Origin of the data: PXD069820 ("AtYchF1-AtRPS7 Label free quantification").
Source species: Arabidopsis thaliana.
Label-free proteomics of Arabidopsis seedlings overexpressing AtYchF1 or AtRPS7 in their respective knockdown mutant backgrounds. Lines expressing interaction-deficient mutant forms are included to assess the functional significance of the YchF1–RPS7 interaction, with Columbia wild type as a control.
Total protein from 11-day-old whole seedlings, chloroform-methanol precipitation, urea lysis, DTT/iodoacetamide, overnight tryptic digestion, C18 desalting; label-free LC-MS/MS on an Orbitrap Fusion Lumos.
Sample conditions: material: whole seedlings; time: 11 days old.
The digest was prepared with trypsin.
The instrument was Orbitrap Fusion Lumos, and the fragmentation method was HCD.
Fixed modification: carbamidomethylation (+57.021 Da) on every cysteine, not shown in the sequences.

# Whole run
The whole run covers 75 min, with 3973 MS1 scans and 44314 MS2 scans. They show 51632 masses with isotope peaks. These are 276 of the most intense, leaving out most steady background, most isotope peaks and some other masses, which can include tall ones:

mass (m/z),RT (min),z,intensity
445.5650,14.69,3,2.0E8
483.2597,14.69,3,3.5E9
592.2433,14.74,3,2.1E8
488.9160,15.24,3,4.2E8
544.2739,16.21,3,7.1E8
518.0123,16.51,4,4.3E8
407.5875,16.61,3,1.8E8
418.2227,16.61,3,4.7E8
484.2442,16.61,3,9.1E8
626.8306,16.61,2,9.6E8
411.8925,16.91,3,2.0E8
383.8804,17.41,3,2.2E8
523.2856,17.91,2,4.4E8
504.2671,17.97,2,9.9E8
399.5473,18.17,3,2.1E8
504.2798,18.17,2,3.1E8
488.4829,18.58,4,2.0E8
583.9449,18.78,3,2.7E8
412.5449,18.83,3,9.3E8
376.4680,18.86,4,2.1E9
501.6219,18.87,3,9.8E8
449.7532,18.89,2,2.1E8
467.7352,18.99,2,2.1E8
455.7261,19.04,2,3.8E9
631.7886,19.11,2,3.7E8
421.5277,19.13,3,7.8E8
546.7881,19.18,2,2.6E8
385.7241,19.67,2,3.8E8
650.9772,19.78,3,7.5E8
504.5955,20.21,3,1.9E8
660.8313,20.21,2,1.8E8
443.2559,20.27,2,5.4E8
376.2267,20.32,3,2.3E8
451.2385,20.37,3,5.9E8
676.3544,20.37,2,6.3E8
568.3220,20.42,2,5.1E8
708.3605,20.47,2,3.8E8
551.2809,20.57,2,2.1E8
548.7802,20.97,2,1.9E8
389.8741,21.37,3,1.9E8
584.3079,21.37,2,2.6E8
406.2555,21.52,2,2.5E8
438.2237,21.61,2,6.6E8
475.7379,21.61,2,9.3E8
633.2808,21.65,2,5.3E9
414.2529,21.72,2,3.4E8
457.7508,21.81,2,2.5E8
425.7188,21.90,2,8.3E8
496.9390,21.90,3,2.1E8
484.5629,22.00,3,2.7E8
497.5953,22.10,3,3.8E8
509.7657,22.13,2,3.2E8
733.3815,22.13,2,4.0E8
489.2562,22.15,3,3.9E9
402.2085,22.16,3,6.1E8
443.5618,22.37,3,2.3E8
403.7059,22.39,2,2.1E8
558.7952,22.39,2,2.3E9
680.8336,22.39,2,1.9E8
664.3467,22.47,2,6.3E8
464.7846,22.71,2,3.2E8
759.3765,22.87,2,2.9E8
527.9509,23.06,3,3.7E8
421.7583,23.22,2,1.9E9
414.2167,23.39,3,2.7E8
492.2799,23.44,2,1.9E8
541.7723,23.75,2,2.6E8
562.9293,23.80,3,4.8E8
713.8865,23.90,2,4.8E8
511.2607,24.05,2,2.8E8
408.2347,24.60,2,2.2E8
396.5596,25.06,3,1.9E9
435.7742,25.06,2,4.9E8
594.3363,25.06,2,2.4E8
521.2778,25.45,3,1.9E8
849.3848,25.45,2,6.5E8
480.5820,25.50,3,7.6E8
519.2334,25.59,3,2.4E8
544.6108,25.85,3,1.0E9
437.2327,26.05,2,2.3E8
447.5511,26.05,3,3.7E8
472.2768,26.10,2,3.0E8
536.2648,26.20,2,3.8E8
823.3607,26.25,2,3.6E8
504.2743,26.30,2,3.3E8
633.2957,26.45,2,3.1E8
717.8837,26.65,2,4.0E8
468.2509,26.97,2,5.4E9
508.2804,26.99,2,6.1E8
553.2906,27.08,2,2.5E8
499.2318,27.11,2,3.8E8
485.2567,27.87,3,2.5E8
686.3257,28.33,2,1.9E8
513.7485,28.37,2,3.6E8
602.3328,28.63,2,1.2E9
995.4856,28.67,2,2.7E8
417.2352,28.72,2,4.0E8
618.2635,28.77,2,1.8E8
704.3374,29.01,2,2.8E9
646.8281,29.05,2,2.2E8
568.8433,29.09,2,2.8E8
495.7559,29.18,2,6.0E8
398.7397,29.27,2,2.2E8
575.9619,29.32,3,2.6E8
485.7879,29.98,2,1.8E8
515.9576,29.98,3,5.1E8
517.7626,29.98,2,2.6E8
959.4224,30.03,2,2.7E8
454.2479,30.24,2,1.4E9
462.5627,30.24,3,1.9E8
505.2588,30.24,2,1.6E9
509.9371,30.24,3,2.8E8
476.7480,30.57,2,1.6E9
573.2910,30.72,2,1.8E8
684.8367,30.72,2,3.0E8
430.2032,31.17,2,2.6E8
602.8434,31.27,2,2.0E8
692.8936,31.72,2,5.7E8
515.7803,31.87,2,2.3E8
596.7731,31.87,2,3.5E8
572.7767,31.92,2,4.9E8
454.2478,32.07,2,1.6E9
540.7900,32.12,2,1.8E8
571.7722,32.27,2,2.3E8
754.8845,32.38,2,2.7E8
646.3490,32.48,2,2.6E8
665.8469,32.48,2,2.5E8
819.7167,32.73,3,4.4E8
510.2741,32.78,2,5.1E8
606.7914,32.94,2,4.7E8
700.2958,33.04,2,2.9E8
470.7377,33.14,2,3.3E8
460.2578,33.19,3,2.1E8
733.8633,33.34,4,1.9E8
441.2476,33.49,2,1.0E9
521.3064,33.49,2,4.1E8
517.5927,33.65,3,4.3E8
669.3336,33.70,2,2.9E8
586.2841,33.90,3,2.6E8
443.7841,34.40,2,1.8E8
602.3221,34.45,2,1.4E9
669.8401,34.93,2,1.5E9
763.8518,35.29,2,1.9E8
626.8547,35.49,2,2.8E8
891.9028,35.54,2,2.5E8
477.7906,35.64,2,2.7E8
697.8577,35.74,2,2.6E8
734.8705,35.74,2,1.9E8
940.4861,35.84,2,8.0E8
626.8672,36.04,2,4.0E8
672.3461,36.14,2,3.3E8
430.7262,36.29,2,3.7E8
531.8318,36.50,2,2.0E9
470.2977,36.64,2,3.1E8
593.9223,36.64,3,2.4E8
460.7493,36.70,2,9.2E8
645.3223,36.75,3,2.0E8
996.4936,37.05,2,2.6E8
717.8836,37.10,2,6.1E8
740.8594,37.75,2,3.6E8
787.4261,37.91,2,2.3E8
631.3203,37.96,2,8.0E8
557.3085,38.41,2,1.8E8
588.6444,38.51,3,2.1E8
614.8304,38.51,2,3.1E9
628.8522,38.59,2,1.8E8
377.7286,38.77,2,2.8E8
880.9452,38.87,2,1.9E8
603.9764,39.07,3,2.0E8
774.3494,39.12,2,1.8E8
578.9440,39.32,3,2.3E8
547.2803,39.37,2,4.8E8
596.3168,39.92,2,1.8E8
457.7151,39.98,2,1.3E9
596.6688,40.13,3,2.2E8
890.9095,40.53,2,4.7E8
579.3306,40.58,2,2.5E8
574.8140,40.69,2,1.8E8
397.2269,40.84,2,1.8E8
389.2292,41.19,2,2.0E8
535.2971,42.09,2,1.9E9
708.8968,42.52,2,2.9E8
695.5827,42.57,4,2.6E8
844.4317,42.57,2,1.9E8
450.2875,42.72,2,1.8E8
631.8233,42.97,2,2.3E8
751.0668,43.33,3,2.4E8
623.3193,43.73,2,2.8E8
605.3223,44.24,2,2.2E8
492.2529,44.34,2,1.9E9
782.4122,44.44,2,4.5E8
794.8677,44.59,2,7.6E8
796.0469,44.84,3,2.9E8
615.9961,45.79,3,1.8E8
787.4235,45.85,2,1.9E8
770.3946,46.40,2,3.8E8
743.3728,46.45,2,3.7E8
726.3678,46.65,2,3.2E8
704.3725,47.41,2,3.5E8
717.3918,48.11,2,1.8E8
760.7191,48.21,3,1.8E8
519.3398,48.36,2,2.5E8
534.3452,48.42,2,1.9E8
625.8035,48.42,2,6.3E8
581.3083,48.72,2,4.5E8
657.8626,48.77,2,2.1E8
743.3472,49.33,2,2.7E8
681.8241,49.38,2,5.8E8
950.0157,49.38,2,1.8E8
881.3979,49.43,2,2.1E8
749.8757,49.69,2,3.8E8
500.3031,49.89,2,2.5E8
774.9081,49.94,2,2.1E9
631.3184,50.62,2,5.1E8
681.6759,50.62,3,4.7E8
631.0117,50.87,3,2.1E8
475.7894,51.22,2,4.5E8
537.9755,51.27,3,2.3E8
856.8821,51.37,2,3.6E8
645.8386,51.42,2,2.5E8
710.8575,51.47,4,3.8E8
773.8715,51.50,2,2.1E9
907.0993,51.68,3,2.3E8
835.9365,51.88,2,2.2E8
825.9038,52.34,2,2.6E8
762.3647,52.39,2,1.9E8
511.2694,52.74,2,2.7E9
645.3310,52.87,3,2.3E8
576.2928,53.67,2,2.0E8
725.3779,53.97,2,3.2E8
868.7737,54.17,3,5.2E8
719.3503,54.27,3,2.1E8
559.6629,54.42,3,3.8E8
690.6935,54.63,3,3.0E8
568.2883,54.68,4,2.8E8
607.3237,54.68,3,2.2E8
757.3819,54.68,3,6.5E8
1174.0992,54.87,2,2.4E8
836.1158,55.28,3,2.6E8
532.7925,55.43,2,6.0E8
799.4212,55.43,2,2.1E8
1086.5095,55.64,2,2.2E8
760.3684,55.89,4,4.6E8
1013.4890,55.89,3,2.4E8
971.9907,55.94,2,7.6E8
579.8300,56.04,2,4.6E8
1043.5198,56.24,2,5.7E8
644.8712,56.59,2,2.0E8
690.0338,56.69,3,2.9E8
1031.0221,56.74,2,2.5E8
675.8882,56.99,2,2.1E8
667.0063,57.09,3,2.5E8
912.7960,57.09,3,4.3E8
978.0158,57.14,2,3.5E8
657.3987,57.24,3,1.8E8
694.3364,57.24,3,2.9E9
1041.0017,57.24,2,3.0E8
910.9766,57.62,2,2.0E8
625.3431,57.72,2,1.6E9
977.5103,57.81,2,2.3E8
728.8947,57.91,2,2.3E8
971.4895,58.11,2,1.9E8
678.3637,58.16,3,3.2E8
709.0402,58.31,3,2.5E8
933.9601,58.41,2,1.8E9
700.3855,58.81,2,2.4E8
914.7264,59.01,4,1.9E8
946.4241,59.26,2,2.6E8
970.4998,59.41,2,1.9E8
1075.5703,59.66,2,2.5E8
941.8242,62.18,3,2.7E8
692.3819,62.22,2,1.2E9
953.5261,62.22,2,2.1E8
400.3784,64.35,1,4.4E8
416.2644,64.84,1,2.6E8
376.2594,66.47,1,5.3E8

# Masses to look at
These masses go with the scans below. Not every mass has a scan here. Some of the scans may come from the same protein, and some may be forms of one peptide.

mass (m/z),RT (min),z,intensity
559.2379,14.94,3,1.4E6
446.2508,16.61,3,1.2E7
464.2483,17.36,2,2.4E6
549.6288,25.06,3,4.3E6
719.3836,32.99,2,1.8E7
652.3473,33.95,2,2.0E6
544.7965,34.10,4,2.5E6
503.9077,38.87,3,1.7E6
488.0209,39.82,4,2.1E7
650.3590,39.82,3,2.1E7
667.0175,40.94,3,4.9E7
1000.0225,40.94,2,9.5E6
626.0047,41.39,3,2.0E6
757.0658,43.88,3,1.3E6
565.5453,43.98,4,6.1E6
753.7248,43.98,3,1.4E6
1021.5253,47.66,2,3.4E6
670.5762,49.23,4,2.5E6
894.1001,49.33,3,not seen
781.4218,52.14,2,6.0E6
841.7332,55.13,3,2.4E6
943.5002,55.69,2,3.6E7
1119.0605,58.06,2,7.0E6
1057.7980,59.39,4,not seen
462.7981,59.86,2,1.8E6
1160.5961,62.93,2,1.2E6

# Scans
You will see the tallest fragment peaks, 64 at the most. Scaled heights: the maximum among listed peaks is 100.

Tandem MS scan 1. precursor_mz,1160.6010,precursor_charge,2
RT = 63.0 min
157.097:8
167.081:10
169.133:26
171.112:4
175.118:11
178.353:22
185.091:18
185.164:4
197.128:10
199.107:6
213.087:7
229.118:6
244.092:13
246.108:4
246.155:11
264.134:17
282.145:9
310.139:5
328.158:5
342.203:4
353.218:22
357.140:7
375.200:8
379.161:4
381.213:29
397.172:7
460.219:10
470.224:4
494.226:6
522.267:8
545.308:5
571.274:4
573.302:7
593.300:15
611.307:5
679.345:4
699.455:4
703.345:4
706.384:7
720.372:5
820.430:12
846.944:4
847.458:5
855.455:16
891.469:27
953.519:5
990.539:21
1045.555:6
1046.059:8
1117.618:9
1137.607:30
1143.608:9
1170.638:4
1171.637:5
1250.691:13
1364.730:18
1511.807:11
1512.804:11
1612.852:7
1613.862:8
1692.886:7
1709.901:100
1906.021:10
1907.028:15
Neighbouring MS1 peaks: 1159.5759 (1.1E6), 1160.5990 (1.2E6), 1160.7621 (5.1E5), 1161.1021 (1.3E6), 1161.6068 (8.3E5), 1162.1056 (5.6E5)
Assigned peaks: y1 175.118, y2 246.155, y3 375.200, y4 522.267, y5 593.300, y6 706.384, y7 820.430, y8 891.469, y9 990.539, y10 1137.607, y11 1250.691, y12 1364.730, y13 1511.807, y14 1612.852, y15 1709.901, y15++ 855.455, y17 1906.021, y17++ 953.519, y19++ 1045.555, b6 611.307, y15-NH3 1692.886, y15-NH3++ 846.944, b2-H2O 213.087, b3-H2O 310.139, b4-H2O 397.172, b5-H2O 494.226, int PS-CO 157.097, int PS-H2O 167.081, int PV-CO 169.133, int VA 171.112, int PS 185.091, int PV 197.128, int TP 199.107, int PSP-H2O 264.134, int PSP 282.145, int PSPV 381.213, int PTFN 460.219, int PTFNL 573.302, int PTFNLF 720.372, y19++ isotope 1046.059, y13 isotope 1512.804, y14 isotope 1613.862, y17 isotope 1907.028
Best hit: ETPSPVPTFNLFVANLAFEAR (99%)
Protein: hypothetical protein (AN1_LOCUS17500, A0A654FMW9)

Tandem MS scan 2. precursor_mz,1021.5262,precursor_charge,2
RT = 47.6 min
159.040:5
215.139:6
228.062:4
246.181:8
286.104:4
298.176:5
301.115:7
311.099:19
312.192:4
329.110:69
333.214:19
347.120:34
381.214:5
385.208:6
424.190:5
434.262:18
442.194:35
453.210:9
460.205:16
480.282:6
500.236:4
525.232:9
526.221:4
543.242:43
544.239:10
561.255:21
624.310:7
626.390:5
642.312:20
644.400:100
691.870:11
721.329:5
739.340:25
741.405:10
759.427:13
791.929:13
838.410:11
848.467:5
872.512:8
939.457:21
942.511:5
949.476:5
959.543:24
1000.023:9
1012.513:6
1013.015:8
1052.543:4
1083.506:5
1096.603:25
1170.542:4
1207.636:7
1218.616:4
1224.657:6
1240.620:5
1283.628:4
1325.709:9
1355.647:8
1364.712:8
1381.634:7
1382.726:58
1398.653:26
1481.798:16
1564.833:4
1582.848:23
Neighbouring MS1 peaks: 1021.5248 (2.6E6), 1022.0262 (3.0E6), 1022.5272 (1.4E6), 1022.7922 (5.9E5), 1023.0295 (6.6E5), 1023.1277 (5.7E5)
Assigned peaks: y2 246.181, y3 333.214, y4 434.262, y6 644.400, y7 759.427, y8 872.512, y9 959.543, y10 1096.603, y11 1224.657, y12 1325.709, y13 1382.726, y13++ 691.870, y14 1481.798, y14++ 741.405, y15 1582.848, y15++ 791.929, y16++ 848.467, y18++ 942.511, b1 159.040, b3 347.120, b4 460.205, b5 561.255, b10 1083.506, b11 1170.542, b12 1283.628, b12++ 642.312, b13 1398.653, y6-H2O 626.390, y11-NH3 1207.636, y13-H2O 1364.712, y15-H2O 1564.833, b2-H2O 228.062, b3-H2O 329.110, b4-H2O 442.194, b5-H2O 543.242, b13-NH3 1381.634, prec-H2O++ 1012.513, prec-NH3++ 1013.015, int TI 215.139, int PLT 312.192, int HSLD 453.210
Best hit: [Carbamyl]-DSTITVGTQHSLDPLTSVK (90%)
Protein: Mitochondrial outer membrane protein porin 1 (VDAC1, Q9SRH5)

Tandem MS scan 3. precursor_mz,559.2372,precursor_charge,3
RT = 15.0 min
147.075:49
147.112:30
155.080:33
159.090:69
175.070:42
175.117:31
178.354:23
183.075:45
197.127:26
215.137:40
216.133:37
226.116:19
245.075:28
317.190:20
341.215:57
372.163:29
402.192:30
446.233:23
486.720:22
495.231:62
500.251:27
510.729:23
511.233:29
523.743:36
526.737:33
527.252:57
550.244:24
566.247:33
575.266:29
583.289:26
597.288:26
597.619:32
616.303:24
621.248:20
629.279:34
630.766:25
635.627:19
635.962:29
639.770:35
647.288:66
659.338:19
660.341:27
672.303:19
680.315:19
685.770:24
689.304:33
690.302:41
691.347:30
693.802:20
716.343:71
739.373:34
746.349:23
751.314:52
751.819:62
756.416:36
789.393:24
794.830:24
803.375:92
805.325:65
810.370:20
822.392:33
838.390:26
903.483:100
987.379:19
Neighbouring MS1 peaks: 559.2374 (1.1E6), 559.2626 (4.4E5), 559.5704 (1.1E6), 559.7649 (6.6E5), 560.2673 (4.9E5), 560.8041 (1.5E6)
Assigned peaks: y8 987.379, y11++ 629.279, y12++ 693.802, y13++ 751.314, y14++ 794.830, b2 175.070, b7 689.304, a2 147.075, y13++ isotope 751.819
Best hit: SSDEAAKEEESHDEL (90%)
Protein: Heat shock 70 kDa protein 17 (HSP70-17, F4JMJ1)

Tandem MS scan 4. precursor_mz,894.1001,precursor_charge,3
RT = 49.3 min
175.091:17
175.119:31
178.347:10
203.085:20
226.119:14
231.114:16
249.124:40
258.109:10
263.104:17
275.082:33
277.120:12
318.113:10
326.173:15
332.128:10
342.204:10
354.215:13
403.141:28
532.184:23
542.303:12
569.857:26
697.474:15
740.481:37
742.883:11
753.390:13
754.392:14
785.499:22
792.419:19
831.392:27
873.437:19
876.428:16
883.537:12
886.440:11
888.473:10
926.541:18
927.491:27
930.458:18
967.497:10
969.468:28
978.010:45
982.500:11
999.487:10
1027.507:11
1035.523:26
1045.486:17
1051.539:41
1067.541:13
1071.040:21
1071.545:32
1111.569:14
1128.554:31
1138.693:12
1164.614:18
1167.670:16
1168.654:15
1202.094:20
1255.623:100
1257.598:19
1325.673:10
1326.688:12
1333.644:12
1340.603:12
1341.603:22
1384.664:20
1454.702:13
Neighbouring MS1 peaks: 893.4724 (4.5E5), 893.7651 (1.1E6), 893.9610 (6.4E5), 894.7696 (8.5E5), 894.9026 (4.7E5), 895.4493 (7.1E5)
Assigned peaks: y1 175.119, y12++ 742.883, y13++ 792.419, y16++ 927.491, y17++ 978.010, y18++ 1035.523, y19++ 1071.040, y20++ 1128.554, y21++ 1202.094, b2 277.120, y8-NH3 1051.539, a2 249.124, int EVI 342.204, y19++ isotope 1071.545
Best hit: EFFDADTGNVVSTEVIFHENPRR with an M+1 precursor (90%)
Protein: hypothetical protein (AN1_LOCUS17500, A0A654FMW9)

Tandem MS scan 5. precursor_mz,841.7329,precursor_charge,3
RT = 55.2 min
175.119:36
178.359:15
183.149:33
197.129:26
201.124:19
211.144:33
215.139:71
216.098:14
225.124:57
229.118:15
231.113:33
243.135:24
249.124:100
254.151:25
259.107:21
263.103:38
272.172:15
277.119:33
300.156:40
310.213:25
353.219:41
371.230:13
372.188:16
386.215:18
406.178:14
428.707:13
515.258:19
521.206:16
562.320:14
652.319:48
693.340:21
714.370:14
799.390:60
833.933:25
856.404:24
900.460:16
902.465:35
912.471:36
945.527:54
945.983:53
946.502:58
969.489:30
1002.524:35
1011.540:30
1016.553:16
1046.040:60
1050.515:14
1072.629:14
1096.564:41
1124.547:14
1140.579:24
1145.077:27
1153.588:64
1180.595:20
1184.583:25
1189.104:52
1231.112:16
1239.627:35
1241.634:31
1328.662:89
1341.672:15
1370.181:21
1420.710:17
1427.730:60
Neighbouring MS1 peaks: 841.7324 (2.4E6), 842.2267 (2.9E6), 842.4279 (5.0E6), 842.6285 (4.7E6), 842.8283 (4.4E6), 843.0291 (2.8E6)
Assigned peaks: y1 175.119, y2 272.172, y3 386.215, y4 515.258, y5 652.319, y6 799.390, y7 912.471, y8 1011.540, y9 1140.579, y10 1241.634, y11 1328.662, y12 1427.730, y12++ 714.370, y19++ 1050.515, b2 277.119, b2-H2O 259.107, b3-H2O 406.178, b4-H2O 521.206, a2 249.124, int TGNV 372.188
Best hit: EFFDADTGNVVSTEVIFHENPR (99%)
Protein: hypothetical protein (AN1_LOCUS17500, A0A654FMW9)

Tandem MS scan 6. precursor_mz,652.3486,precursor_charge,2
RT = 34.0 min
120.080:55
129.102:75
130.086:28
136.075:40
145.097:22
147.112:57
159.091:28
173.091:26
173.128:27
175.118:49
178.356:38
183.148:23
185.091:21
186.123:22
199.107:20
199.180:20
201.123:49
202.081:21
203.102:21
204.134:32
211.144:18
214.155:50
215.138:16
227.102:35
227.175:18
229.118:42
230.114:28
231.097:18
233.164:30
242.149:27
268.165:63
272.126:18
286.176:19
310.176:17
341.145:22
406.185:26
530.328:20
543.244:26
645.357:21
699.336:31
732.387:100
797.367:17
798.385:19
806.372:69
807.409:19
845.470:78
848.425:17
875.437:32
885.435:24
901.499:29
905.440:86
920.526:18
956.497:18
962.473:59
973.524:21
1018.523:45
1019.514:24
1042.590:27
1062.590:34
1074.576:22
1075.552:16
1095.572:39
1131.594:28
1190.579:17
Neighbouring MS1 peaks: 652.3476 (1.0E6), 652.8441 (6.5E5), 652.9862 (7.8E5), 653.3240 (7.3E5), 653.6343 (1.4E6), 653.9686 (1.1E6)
Assigned peaks: y1 147.112, y6 806.372, y7 905.440, y8 1018.523, b2 173.091, b3 286.176, y1-H2O 129.102, y1-NH3 130.086, b3-H2O 268.165, a2 145.097
Best hit: ATLLVCQEELK (99%)
Protein: Putative WEB family protein At1g65010, chloroplastic (At1g65010, F4I8B9)
Probable co-eluting peptide: ETTQLSDEILR (2+, m/z 652.84): y1 175.118, b2 231.097, y4 530.328, y5 645.357, y6 732.387, y7 845.470, y8 973.524, y9 1074.576

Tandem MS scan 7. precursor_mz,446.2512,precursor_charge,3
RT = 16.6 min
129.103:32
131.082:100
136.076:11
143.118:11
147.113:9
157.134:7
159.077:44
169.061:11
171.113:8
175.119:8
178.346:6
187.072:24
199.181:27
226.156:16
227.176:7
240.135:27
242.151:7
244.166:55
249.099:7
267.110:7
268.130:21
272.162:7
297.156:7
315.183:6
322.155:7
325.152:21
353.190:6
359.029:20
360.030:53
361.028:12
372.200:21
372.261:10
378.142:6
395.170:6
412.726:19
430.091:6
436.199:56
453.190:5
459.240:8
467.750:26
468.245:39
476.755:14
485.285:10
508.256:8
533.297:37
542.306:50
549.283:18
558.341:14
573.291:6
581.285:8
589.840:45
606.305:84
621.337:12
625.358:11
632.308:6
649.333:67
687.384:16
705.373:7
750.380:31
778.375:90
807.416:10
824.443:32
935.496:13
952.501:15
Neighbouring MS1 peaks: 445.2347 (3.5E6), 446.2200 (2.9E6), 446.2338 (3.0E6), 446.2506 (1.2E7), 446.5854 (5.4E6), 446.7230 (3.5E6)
Assigned peaks: y1 147.113, y2 244.166, y3 372.261, y4 558.341, y5 687.384, y6 824.443, y6++ 412.726, y7 952.501, y7++ 476.755, y8++ 533.297, y9++ 589.840, y10++ 625.358, b2 159.077, b3 272.162, y1-H2O 129.103, y2-H2O 226.156, y6-NH3 807.416, y7-H2O++ 467.750, y7-NH3++ 468.245, a2 131.082, int QHE 395.170, int HEW 453.190, int IQHE 508.256, int HEWK 581.285
Best hit: SALIQHEWKPK (99%)
Protein: Mitochondrial outer membrane protein porin 1 (VDAC1, Q9SRH5)

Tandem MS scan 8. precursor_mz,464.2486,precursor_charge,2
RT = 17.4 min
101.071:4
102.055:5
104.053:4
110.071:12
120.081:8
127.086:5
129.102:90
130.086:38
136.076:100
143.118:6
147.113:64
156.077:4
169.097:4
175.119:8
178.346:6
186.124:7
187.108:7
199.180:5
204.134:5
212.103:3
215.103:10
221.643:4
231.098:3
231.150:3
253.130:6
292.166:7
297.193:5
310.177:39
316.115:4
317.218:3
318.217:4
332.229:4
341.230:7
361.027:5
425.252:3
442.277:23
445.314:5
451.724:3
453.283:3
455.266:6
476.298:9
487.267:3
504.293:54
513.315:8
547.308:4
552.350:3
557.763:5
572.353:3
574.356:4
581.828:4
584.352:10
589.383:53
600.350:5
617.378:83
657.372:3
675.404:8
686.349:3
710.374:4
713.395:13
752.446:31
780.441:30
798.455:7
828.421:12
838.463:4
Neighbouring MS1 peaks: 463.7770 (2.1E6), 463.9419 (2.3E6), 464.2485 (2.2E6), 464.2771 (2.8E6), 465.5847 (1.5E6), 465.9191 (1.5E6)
Assigned peaks: y1 175.119, y4 442.277, y4++ 221.643, y5 513.315, y6 584.352, y7 713.395, y8 828.421, b2 215.103, y4-NH3 425.252, a2 187.108, imm. E 102.055
Best hit: VDEAAPGLR (90%)
Protein: Mitochondrial outer membrane protein porin 1 (VDAC1, Q9SRH5)

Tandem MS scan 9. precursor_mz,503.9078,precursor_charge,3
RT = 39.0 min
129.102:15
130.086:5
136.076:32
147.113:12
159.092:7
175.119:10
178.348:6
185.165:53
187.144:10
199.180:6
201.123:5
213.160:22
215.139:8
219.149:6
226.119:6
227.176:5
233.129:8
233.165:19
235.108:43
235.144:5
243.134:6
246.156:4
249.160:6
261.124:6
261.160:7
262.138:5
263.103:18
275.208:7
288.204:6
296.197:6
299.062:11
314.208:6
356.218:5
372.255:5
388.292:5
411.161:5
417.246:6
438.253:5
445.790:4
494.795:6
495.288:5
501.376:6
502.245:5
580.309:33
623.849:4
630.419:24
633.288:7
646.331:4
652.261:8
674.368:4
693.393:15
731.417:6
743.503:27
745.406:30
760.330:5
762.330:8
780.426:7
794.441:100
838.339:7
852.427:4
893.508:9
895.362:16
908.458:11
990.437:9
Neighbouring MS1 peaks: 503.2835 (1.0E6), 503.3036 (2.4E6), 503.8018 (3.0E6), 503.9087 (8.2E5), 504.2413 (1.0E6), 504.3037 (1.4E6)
Assigned peaks: y1 147.113, y4 502.245, y5 633.288, y6 762.330, y8 990.437, y1-H2O 129.102, y1-NH3 130.086, imm. Y 136.076
Best hit: YGSVIDIEMSMHK (90%)
Protein: hypothetical protein (AN1_LOCUS17500, A0A654FMW9)
Probable co-eluting peptide: LVTLYLER (2+, m/z 503.80): y1 175.119, b2 213.160, b3 314.208, y3 417.246, y4 580.309, y5 693.393, y6 794.441, y7 893.508

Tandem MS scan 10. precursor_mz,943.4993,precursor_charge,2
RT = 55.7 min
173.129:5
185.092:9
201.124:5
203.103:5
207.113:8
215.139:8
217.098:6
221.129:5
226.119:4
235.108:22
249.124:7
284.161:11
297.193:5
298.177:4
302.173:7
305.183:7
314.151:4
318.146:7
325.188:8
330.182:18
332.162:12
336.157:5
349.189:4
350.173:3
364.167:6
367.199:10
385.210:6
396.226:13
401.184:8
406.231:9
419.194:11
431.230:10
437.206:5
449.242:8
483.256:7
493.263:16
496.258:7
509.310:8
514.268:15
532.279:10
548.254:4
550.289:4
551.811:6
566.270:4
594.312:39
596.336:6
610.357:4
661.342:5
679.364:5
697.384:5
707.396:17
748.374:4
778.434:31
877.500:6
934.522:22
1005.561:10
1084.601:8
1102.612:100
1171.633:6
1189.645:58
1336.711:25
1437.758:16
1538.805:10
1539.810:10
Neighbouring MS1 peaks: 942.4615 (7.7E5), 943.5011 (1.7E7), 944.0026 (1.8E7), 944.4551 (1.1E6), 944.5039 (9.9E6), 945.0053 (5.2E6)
Assigned peaks: y3 305.183, y4 406.231, y5 493.263, y6 594.312, y7 707.396, y8 778.434, y9 877.500, y10 934.522, y11 1005.561, y12 1102.612, y12++ 551.811, y13 1189.645, y14 1336.711, y15 1437.758, y16 1538.805, b2 235.108, b4 449.242, b5 550.289, y12-H2O 1084.601, y13-H2O 1171.633, b2-H2O 217.098, b3-H2O 330.182, b4-H2O 431.230, b5-H2O 532.279, a2 207.113, int SI-CO 173.129, int SP 185.092, int SI 201.124, int TT 203.103, int IT 215.139, int TF-CO 221.129, int PAG 226.119, int TF 249.124, int SIT-H2O 284.161, int SIT 302.173, int FSP-H2O 314.151, int TFS-H2O 318.146, int PAGV 325.188, int FSP 332.162, int TFS 336.157, int TTF 350.173, int PAGVA 396.226, int TTFS 437.206, int PAGVAI 509.310, y16 isotope 1539.810
Best hit: FSITTFSPAGVAITSTGTK (99%)
Protein: Mitochondrial outer membrane protein porin 1 (VDAC1, Q9SRH5)

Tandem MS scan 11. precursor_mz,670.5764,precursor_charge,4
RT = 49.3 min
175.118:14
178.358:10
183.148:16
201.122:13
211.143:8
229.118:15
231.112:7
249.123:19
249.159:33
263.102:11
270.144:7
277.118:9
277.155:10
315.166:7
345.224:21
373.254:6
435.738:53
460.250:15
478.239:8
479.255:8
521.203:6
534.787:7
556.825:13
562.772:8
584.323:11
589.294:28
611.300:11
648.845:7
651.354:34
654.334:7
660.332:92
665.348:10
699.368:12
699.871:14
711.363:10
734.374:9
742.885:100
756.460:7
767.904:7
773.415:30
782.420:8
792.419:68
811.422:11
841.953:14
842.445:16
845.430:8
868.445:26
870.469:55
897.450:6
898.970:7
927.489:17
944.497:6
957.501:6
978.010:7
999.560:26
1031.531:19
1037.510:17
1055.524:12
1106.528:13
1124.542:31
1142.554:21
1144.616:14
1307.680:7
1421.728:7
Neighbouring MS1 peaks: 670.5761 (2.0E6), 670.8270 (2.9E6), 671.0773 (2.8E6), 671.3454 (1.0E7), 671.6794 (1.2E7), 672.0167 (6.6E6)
Relative to scan 5, this peptide measures about 156.10 Da heavier. The peaks in common include that scan's b2 and y1. Moved by the same mass, divided by the ion's charge: that scan's y12++ to 792.419 (y13++ here).
Assigned peaks: y1 175.118, y6+++ 270.144, y8++ 534.787, y9++ 584.323, y10++ 648.845, y11++ 699.368, y12++ 742.885, y13++ 792.419, y14++ 841.953, y15++ 898.970, y16++ 927.489, y17++ 978.010, b2 277.118, y5-NH3 654.334, y12-NH3++ 734.374, b4-H2O 521.203, a2 249.123, y11++ isotope 699.871
Best hit: EFFDADTGNVVSTEVIFHENPRR (99%)
Protein: hypothetical protein (AN1_LOCUS17500, A0A654FMW9)
Probable co-eluting peptide: SSLLLHMDGTSPIAEDIGR (3+, m/z 671.34): y3 345.224, y4 460.250, y5 589.294, y6 660.332, y7 773.415, b7 782.420, y8 870.469, b8 897.450, y9 957.501, b10 1055.524, b11 1142.554

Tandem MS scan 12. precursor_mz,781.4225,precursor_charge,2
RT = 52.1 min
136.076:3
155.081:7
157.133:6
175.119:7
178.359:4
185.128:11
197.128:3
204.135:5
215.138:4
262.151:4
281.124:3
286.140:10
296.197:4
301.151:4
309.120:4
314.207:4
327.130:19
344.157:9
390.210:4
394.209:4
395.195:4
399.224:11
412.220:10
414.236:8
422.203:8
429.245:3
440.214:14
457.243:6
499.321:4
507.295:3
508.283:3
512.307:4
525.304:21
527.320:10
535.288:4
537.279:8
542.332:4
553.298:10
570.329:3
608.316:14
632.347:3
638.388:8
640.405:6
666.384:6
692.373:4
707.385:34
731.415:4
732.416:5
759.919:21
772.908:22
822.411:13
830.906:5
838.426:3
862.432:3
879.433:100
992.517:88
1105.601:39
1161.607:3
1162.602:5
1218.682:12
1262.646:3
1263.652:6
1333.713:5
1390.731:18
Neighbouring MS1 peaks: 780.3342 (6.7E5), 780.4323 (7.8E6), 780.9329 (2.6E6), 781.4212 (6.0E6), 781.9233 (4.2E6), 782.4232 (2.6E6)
Assigned peaks: y1 175.119, y2 262.151, y3 390.210, y4 537.279, y5 608.316, y6 707.385, y7 822.411, y8 879.433, y9 992.517, y10 1105.601, y11 1218.682, y12 1333.713, y13 1390.731, b3 344.157, b4 457.243, b5 570.329, b3-NH3 327.130, b6-NH3 666.384, b8-NH3 838.426, a4 429.245, a5 542.332, prec-NH3++ 772.908, int GDL 286.140, int GDLL 399.224
Best hit: [Carbamyl]-KGDLLLGDVAFQSR (60%); or K[Carbamyl]GDLLLGDVAFQSR (30%)
Localization is not certain.
Protein: Mitochondrial outer membrane protein porin 1 (VDAC1, Q9SRH5)

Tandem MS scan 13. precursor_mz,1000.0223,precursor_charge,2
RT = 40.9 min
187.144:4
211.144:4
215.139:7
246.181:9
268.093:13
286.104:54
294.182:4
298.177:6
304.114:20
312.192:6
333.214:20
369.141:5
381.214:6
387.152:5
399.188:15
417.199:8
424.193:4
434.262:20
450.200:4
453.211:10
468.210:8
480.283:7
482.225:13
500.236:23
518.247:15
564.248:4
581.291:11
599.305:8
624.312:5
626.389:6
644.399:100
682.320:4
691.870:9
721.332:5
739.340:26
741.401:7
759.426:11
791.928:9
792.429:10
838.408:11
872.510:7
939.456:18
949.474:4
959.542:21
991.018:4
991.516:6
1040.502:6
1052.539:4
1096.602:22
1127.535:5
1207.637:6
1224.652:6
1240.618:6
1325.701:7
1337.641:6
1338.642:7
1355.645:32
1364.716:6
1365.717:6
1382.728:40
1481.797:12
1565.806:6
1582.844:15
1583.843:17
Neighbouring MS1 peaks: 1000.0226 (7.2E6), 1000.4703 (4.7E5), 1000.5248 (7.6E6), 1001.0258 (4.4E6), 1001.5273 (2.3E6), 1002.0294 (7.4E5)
Against scan 2, this peptide measures about 43.01 Da lighter. The peaks in common include that scan's y11, y12, y13, y13++, y14, y14++, y15 and y15++. Shifted by that mass: that scan's b3 to 304.114, b4 to 417.199, b5 to 518.247, b10 to 1040.502, b11 to 1127.535.
Assigned peaks: y2 246.181, y3 333.214, y4 434.262, y6 644.399, y7 759.426, y8 872.510, y9 959.542, y10 1096.602, y11 1224.652, y12 1325.701, y13 1382.728, y13++ 691.870, y14 1481.797, y14++ 741.401, y15 1582.844, y15++ 791.928, b3 304.114, b4 417.199, b5 518.247, b10 1040.502, b11 1127.535, b12 1240.618, b13 1355.645, y6-H2O 626.389, y11-NH3 1207.637, y13-H2O 1364.716, b3-H2O 286.104, b4-H2O 399.188, b5-H2O 500.236, b6-H2O 599.305, b13-H2O 1337.641, prec-H2O++ 991.018, prec-NH3++ 991.516, int TI-CO 187.144, int PL 211.144, int TI 215.139, int PLT-H2O 294.182, int PLT 312.192, int GTQH 424.193, int HSLD 453.211, y15++ isotope 792.429, b13-H2O isotope 1338.642, y13-H2O isotope 1365.717, y15 isotope 1583.843
Best hit: DSTITVGTQHSLDPLTSVK (99%)
Protein: Mitochondrial outer membrane protein porin 1 (VDAC1, Q9SRH5)

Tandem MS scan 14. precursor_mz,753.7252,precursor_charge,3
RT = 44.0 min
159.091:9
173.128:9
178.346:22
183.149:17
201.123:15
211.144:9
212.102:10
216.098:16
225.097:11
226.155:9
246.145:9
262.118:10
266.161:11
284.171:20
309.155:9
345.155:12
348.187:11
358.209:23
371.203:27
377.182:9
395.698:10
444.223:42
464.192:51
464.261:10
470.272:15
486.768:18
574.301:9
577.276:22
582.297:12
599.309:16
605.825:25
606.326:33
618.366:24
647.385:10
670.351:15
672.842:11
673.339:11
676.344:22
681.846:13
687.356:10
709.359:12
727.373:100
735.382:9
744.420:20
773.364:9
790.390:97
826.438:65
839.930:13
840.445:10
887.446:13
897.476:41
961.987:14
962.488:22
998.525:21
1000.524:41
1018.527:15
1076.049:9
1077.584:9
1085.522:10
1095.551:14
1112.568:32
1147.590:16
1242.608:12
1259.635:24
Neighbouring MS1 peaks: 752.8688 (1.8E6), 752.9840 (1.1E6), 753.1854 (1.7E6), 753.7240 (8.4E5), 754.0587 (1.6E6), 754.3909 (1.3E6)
Assigned peaks: y2 284.171, y3 371.203, y4 470.272, y5 599.309, y6 670.351, y7 727.373, y8 826.438, y9 897.476, y10 998.525, y11 1112.568, y12 1259.635, b3 464.192, b4 577.276, b5 676.344, b6 790.390, b6++ 395.698, b7 887.446, b7++ 444.223, b8 1000.524, b9 1147.590, b9++ 574.301, b11++ 681.846, y2-H2O 266.161, y7-H2O 709.359, y11-NH3 1095.551, y12-NH3 1242.608, b6-NH3 773.364, b11-H2O++ 672.842, int PL-CO 183.149, int PL 211.144, int NP 212.102, int NT 216.098, int SH 225.097, int FN 262.118, int PLF 358.209, int HIVN 464.261, b11-H2O++ isotope 673.339
Best hit: YYHIVNPLFNTAVGAEVSHK (99%)
Protein: Mitochondrial outer membrane protein porin 1 (VDAC1, Q9SRH5)

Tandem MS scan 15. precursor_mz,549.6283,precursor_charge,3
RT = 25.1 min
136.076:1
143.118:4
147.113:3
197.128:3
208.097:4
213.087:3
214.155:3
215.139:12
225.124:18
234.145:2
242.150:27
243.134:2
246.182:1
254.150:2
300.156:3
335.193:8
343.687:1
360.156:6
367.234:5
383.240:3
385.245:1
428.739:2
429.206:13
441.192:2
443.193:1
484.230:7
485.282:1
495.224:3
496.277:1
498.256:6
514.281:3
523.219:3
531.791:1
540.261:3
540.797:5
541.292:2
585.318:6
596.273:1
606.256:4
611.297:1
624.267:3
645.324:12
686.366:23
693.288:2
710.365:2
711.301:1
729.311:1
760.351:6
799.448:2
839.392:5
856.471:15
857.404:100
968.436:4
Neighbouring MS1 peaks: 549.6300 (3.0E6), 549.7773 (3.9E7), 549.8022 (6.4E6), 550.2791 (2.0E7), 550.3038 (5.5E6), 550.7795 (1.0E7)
Assigned peaks: y1 147.113, b2 215.139, b4 385.245, b5 514.281, b6 645.324, b12++ 686.366, b2-H2O 197.128, b3-H2O 254.150, b4-H2O 367.234, b5-H2O 496.277
Best hit: LTGIEMRGERDLQK with an M+1 precursor (20%); or LQSIVQESEDLKEK with an M+1 precursor (10%)
More than one sequence is compatible with the scan.

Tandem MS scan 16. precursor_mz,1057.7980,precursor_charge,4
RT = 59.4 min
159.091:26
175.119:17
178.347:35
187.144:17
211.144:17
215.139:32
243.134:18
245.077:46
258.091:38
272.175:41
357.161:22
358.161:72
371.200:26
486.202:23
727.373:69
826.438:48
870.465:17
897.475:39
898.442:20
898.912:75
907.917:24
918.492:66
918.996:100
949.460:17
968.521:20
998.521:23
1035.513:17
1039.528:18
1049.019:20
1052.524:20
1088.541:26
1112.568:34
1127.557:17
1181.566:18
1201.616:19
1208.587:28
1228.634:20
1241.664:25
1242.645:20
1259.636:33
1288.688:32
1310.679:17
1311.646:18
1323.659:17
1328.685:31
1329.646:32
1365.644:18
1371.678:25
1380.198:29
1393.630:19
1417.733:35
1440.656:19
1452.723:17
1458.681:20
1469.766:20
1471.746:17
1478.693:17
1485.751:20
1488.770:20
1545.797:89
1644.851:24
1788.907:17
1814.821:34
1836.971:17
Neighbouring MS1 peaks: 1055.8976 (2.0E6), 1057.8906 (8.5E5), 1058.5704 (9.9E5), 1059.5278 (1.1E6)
Against scan 14, the neutral mass is about 1969.01 Da heavier. Shared peaks include that scan's y3, y7, y8, y9, y10, y11 and y12. Shifted by that mass, divided by the ion's charge: scan 14's b6++ to 1380.198 (b25++ here).
Assigned peaks: y3 371.200, y7 727.373, y8 826.438, y9 897.475, y10 998.521, y11 1112.568, y12 1259.636, y14 1469.766, y37+++ 1328.685, b2 245.077, b3 358.161, b14 1471.746, b25++ 1380.198, b28+++ 1039.528, y14-NH3 1452.723, b22-NH3++ 1208.587, b25-NH3++ 1371.678
Best hit: EDLIASLTVNDKGDLLNASYYHIVNPLFNTAVGAEVSHK (90%)
Protein: Mitochondrial outer membrane protein porin 1 (VDAC1, Q9SRH5)

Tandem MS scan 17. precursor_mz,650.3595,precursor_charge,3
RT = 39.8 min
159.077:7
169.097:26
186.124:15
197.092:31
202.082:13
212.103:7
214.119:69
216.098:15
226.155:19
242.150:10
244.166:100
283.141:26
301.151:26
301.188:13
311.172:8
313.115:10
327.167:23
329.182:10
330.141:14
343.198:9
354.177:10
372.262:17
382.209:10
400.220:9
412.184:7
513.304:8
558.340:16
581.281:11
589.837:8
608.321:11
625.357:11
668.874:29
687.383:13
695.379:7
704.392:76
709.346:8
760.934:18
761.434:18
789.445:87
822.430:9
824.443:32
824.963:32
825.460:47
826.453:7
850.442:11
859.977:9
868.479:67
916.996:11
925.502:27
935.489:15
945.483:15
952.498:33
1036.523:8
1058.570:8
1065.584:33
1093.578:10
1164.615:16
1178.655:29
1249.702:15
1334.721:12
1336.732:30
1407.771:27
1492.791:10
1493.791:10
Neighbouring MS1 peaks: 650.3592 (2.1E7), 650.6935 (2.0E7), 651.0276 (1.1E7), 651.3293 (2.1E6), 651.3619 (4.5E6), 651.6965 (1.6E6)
Compared with scan 7, the neutral mass is about 612.32 Da heavier. The peaks in common include scan 7's y2, y3, y4, y5, y6, y7, y9++ and y10++.
Assigned peaks: y2 244.166, y3 372.262, y4 558.340, y5 687.383, y6 824.443, y7 952.498, y8 1065.584, y9++ 589.837, y10 1249.702, y10++ 625.357, y11 1336.732, y11++ 668.874, y12 1407.771, y12++ 704.392, y13++ 760.934, y14++ 789.445, y15++ 824.963, y16++ 868.479, y17++ 925.502, b2 214.119, b3 301.151, y2-H2O 226.155, y17-NH3++ 916.996, b2-NH3 197.092, b3-H2O 283.141, b4-H2O 354.177, b5-NH3 412.184, a2 186.124, int SA 159.077, int NS 202.082, int SAG 216.098, int IQ 242.150, int SAGI 329.182, int NSAG 330.141, int IASA 343.198, int HEWK 581.281, y13++ isotope 761.434, y15++ isotope 825.460
Best hit: VNSAGIASALIQHEWKPK (99%)
Protein: Mitochondrial outer membrane protein porin 1 (VDAC1, Q9SRH5)

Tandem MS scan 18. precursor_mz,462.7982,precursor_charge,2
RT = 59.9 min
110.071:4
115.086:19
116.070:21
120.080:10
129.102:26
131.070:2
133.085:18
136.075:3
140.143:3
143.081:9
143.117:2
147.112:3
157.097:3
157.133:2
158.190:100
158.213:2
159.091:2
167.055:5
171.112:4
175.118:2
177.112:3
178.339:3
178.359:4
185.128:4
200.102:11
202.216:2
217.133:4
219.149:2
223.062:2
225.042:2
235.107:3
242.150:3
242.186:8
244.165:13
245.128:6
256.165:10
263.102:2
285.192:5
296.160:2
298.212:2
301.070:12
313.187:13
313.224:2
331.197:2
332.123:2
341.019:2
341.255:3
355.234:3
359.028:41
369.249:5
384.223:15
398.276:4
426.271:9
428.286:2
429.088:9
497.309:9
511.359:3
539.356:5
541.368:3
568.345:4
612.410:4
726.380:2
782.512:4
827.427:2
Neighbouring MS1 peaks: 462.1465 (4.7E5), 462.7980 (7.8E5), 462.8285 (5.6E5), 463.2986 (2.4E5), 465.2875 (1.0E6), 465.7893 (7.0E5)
Assigned peaks: y1 116.070, y2 244.165, y4 428.286, y5 541.368, y6 612.410, y8 782.512, b1 143.081, b2 200.102, b3 313.187, b4 384.223, b5 497.309, b6 568.345, a1 115.086, a3 285.192, int GLA 242.150, int ALA 256.165, int LAL 298.212, int ALK 313.224, int GLAL 355.234, int LALA 369.249
Best hit: [Carbamyl]-VGLALALKP (65%); or [Carbamyl]-VGIALALKP (20%)
Leucine and isoleucine cannot be told apart here.
Protein: Mitochondrial outer membrane protein porin 1 (VDAC1, Q9SRH5) (or a close relative)

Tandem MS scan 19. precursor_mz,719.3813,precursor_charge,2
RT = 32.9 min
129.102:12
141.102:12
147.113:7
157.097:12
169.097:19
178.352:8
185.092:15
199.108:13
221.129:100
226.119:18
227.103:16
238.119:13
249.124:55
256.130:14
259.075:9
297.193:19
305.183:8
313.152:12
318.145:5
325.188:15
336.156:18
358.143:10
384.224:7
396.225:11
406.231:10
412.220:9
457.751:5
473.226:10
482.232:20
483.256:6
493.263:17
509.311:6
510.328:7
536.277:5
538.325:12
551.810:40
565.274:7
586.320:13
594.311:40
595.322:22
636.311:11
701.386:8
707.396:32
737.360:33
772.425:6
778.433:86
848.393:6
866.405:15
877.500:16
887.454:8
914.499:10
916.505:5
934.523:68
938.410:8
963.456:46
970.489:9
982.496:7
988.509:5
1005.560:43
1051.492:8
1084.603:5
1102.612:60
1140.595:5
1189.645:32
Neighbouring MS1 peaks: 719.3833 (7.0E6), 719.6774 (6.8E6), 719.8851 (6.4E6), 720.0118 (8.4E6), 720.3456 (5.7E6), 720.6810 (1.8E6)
Relative to scan 10, the neutral mass is about 448.24 Da lighter. The peaks in common include scan 10's y7, y8, y9, y10, y11, y12, y12++ and y13.
Assigned peaks: y1 147.113, y3 305.183, y4 406.231, y5 493.263, y6 594.311, y7 707.396, y8 778.433, y9 877.500, y10 934.523, y11 1005.560, y12 1102.612, y12++ 551.810, y13 1189.645, y13++ 595.322, b2 249.124, b3 336.156, y1-H2O 129.102, y10-H2O 916.505, y12-H2O 1084.603, y13-H2O++ 586.320, b3-H2O 318.145, a2 221.129, int PA-CO 141.102, int GV 157.097, int PA 169.097, int SP 185.092, int PAG 226.119, int SPA-H2O 238.119, int SPA 256.130, int SPAG 313.152, int PAGV 325.188, int PAGVA 396.225, int PAGVAI 509.311
Best hit: TFSPAGVAITSTGTK (99%)
Protein: Mitochondrial outer membrane protein porin 1 (VDAC1, Q9SRH5)

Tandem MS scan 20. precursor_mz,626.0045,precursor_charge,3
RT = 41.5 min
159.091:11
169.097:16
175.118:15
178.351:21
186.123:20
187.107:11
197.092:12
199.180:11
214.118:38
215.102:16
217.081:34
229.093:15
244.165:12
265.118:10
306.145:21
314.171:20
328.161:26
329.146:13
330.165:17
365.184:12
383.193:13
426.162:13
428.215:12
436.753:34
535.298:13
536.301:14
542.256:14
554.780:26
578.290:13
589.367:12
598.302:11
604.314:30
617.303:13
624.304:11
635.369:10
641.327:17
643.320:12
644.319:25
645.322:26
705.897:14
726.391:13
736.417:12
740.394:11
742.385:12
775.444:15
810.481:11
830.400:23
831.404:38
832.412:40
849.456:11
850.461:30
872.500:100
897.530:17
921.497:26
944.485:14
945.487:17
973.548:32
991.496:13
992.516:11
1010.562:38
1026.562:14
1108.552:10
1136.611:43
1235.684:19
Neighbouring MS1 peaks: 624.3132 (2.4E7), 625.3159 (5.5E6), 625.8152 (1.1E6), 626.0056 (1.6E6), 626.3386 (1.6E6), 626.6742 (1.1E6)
Assigned peaks: y5 589.367, y6 775.444, y7 872.500, y7++ 436.753, y8 973.548, y9 1136.611, y10 1235.684, b2 214.118, b3 328.161, b5 542.256, b6 641.327, b7 740.394, b2-NH3 197.092, b6-NH3 624.304, a2 186.123, int VDV 314.171, int NVD 329.146, int NVDV 428.215, int PWSNL 598.302, int PWSNLK 726.391, imm. W 159.091
Best hit: VNNVDVVYTPWSNLKK (99%)
Protein: hypothetical protein (AT9943_LOCUS18895, A0A7G2F741)

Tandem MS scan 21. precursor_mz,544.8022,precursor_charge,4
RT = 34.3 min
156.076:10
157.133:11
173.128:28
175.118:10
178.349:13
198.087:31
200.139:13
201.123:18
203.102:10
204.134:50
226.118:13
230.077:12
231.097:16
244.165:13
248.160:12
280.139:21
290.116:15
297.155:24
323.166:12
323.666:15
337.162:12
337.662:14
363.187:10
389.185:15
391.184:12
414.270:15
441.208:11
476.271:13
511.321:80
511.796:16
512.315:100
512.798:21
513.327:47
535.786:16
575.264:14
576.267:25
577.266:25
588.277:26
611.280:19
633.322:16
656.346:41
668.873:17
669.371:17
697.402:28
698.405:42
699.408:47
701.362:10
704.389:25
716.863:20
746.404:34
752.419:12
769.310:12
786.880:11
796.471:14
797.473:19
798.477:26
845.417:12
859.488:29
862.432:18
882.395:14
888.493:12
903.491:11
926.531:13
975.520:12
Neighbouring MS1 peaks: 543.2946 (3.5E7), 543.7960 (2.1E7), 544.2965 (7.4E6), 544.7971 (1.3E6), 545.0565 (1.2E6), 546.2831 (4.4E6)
Against scan 17, this peptide measures about 227.12 Da heavier. Shared peaks include scan 17's y2, y11++ and y12++.
Assigned peaks: y2 244.165, y11++ 668.873, y12++ 704.389, b7 656.346, y5-H2O 669.371, y16-H2O++ 859.488, b8-NH3 752.419
Best hit: ARVNSAGIASALIQHEWKPK (60%)
Protein: Mitochondrial outer membrane protein porin 1 (VDAC1, Q9SRH5), if the peptide is right

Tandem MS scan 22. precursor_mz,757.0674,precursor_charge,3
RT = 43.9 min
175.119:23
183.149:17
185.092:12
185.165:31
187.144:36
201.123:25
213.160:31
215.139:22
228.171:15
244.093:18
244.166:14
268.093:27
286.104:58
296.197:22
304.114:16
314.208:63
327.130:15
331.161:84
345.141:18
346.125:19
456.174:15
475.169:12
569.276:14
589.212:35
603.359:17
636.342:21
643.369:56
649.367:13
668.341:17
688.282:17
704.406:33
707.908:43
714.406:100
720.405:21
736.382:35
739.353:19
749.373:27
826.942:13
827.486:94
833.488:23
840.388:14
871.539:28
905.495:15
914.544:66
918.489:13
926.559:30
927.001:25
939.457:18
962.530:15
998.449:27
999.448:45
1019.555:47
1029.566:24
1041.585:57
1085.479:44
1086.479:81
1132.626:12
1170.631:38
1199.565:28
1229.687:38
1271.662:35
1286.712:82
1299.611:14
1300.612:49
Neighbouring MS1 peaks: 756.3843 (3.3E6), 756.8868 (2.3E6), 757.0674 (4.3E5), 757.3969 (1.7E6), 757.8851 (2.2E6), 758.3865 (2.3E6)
Assigned peaks: y1 175.119, y5 603.359, y6 704.406, y8 914.544, y9 1029.566, y11 1229.687, y15++ 826.942, y17++ 927.001, b3 304.114, y17-NH3++ 918.489, b3-H2O 286.104
Best hit: DSTITVGTQHSLDPLTSVK[Carbamyl]AR (40%)
Protein: Mitochondrial outer membrane protein porin 1 (VDAC1, Q9SRH5), if the peptide is right

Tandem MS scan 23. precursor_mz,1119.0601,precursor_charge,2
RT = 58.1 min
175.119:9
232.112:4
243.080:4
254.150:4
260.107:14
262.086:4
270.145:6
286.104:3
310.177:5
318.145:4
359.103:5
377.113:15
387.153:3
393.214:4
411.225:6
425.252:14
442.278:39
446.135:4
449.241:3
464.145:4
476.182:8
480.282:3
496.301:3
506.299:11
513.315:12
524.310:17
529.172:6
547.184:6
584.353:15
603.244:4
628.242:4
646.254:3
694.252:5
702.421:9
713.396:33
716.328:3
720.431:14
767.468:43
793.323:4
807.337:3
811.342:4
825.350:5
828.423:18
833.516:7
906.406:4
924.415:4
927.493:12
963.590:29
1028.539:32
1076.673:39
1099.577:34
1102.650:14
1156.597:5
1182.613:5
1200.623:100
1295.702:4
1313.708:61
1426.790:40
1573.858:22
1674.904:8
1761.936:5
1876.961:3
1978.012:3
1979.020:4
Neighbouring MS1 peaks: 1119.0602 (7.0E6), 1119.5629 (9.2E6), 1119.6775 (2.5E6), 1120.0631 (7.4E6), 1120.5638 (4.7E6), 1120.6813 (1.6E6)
Compared with scan 8, this peptide measures about 1309.62 Da heavier. Recurring here: scan 8's y1, y4, y5, y6, y7 and y8.
Assigned peaks: y1 175.119, y4 442.278, y5 513.315, y6 584.353, y7 713.396, y8 828.423, y9 927.493, y10 1028.539, y11 1099.577, y12 1200.623, y13 1313.708, y14 1426.790, y15 1573.858, y16 1674.904, y17 1761.936, y18 1876.961, y19 1978.012, b2 260.107, b4 476.182, b8 924.415, y4-NH3 425.252, y12-H2O 1182.613, y13-H2O 1295.702, b6-H2O 646.254, b7-H2O 793.323, b8-H2O 906.406, a2 232.112, int CT 262.086, int CTD-H2O 359.103, int CTD 377.113, int DEAA 387.153, int STFL 449.241, int CTDS 464.145, y19 isotope 1979.020
Best hit: VCTDSTFLITATVDEAAPGLR (99%)
Protein: Mitochondrial outer membrane protein porin 1 (VDAC1, Q9SRH5)

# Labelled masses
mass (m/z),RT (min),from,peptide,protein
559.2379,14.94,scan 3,SSDEAAKEEESHDEL,HSP70-17
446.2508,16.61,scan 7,SALIQHEWKPK,VDAC1
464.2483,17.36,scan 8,VDEAAPGLR,VDAC1
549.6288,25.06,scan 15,LTGIEMRGERDLQK with an M+1 precursor (only a guess),-
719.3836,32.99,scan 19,TFSPAGVAITSTGTK,VDAC1
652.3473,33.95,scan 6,ATLLVCQEELK,At1g65010
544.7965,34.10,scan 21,ARVNSAGIASALIQHEWKPK (uncertain),"VDAC1, if the peptide is right"
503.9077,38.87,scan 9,YGSVIDIEMSMHK,hypothetical protein (A0A654FMW9)
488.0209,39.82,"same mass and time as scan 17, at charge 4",VNSAGIASALIQHEWKPK,VDAC1
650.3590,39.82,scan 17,VNSAGIASALIQHEWKPK,VDAC1
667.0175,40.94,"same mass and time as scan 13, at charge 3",DSTITVGTQHSLDPLTSVK,VDAC1
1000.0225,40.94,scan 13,DSTITVGTQHSLDPLTSVK,VDAC1
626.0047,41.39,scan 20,VNNVDVVYTPWSNLKK,hypothetical protein (A0A7G2F741)
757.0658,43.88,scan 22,DSTITVGTQHSLDPLTSVK[Carbamyl]AR (only a guess),"VDAC1, if the peptide is right"
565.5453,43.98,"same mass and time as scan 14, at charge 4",YYHIVNPLFNTAVGAEVSHK,VDAC1
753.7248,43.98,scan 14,YYHIVNPLFNTAVGAEVSHK,VDAC1
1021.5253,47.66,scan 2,[Carbamyl]-DSTITVGTQHSLDPLTSVK,VDAC1
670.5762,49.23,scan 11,EFFDADTGNVVSTEVIFHENPRR,hypothetical protein (A0A654FMW9)
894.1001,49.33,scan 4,EFFDADTGNVVSTEVIFHENPRR with an M+1 precursor,hypothetical protein (A0A654FMW9)
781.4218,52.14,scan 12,[Carbamyl]-KGDLLLGDVAFQSR (site uncertain),VDAC1
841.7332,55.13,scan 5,EFFDADTGNVVSTEVIFHENPR,hypothetical protein (A0A654FMW9)
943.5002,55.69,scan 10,FSITTFSPAGVAITSTGTK,VDAC1
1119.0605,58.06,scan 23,VCTDSTFLITATVDEAAPGLR,VDAC1
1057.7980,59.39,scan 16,EDLIASLTVNDKGDLLNASYYHIVNPLFNTAVGAEVSHK,VDAC1
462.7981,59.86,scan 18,[Carbamyl]-VGLALALKP (I or L uncertain),VDAC1 (or a close relative)
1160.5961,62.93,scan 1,ETPSPVPTFNLFVANLAFEAR,hypothetical protein (A0A654FMW9)

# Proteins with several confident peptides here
- Scans 1, 4, 5, 9 and 11: 4 peptides of hypothetical protein (AN1_LOCUS17500, A0A654FMW9). These scans cover residues 117-129, 181-201 and 207-229 of its 304 residues.
- Scans 2, 7, 8, 10, 12, 13, 14, 16, 17, 18, 19 and 23: 11 peptides of Mitochondrial outer membrane protein porin 1 (VDAC1, Q9SRH5). These scans cover residues 29-61, 71-91, 167-205, 210-228, 231-248 and 268-276 of its 276 residues. 1 of the peptides could also come from a close relative. Scans 21 and 22 may belong here too.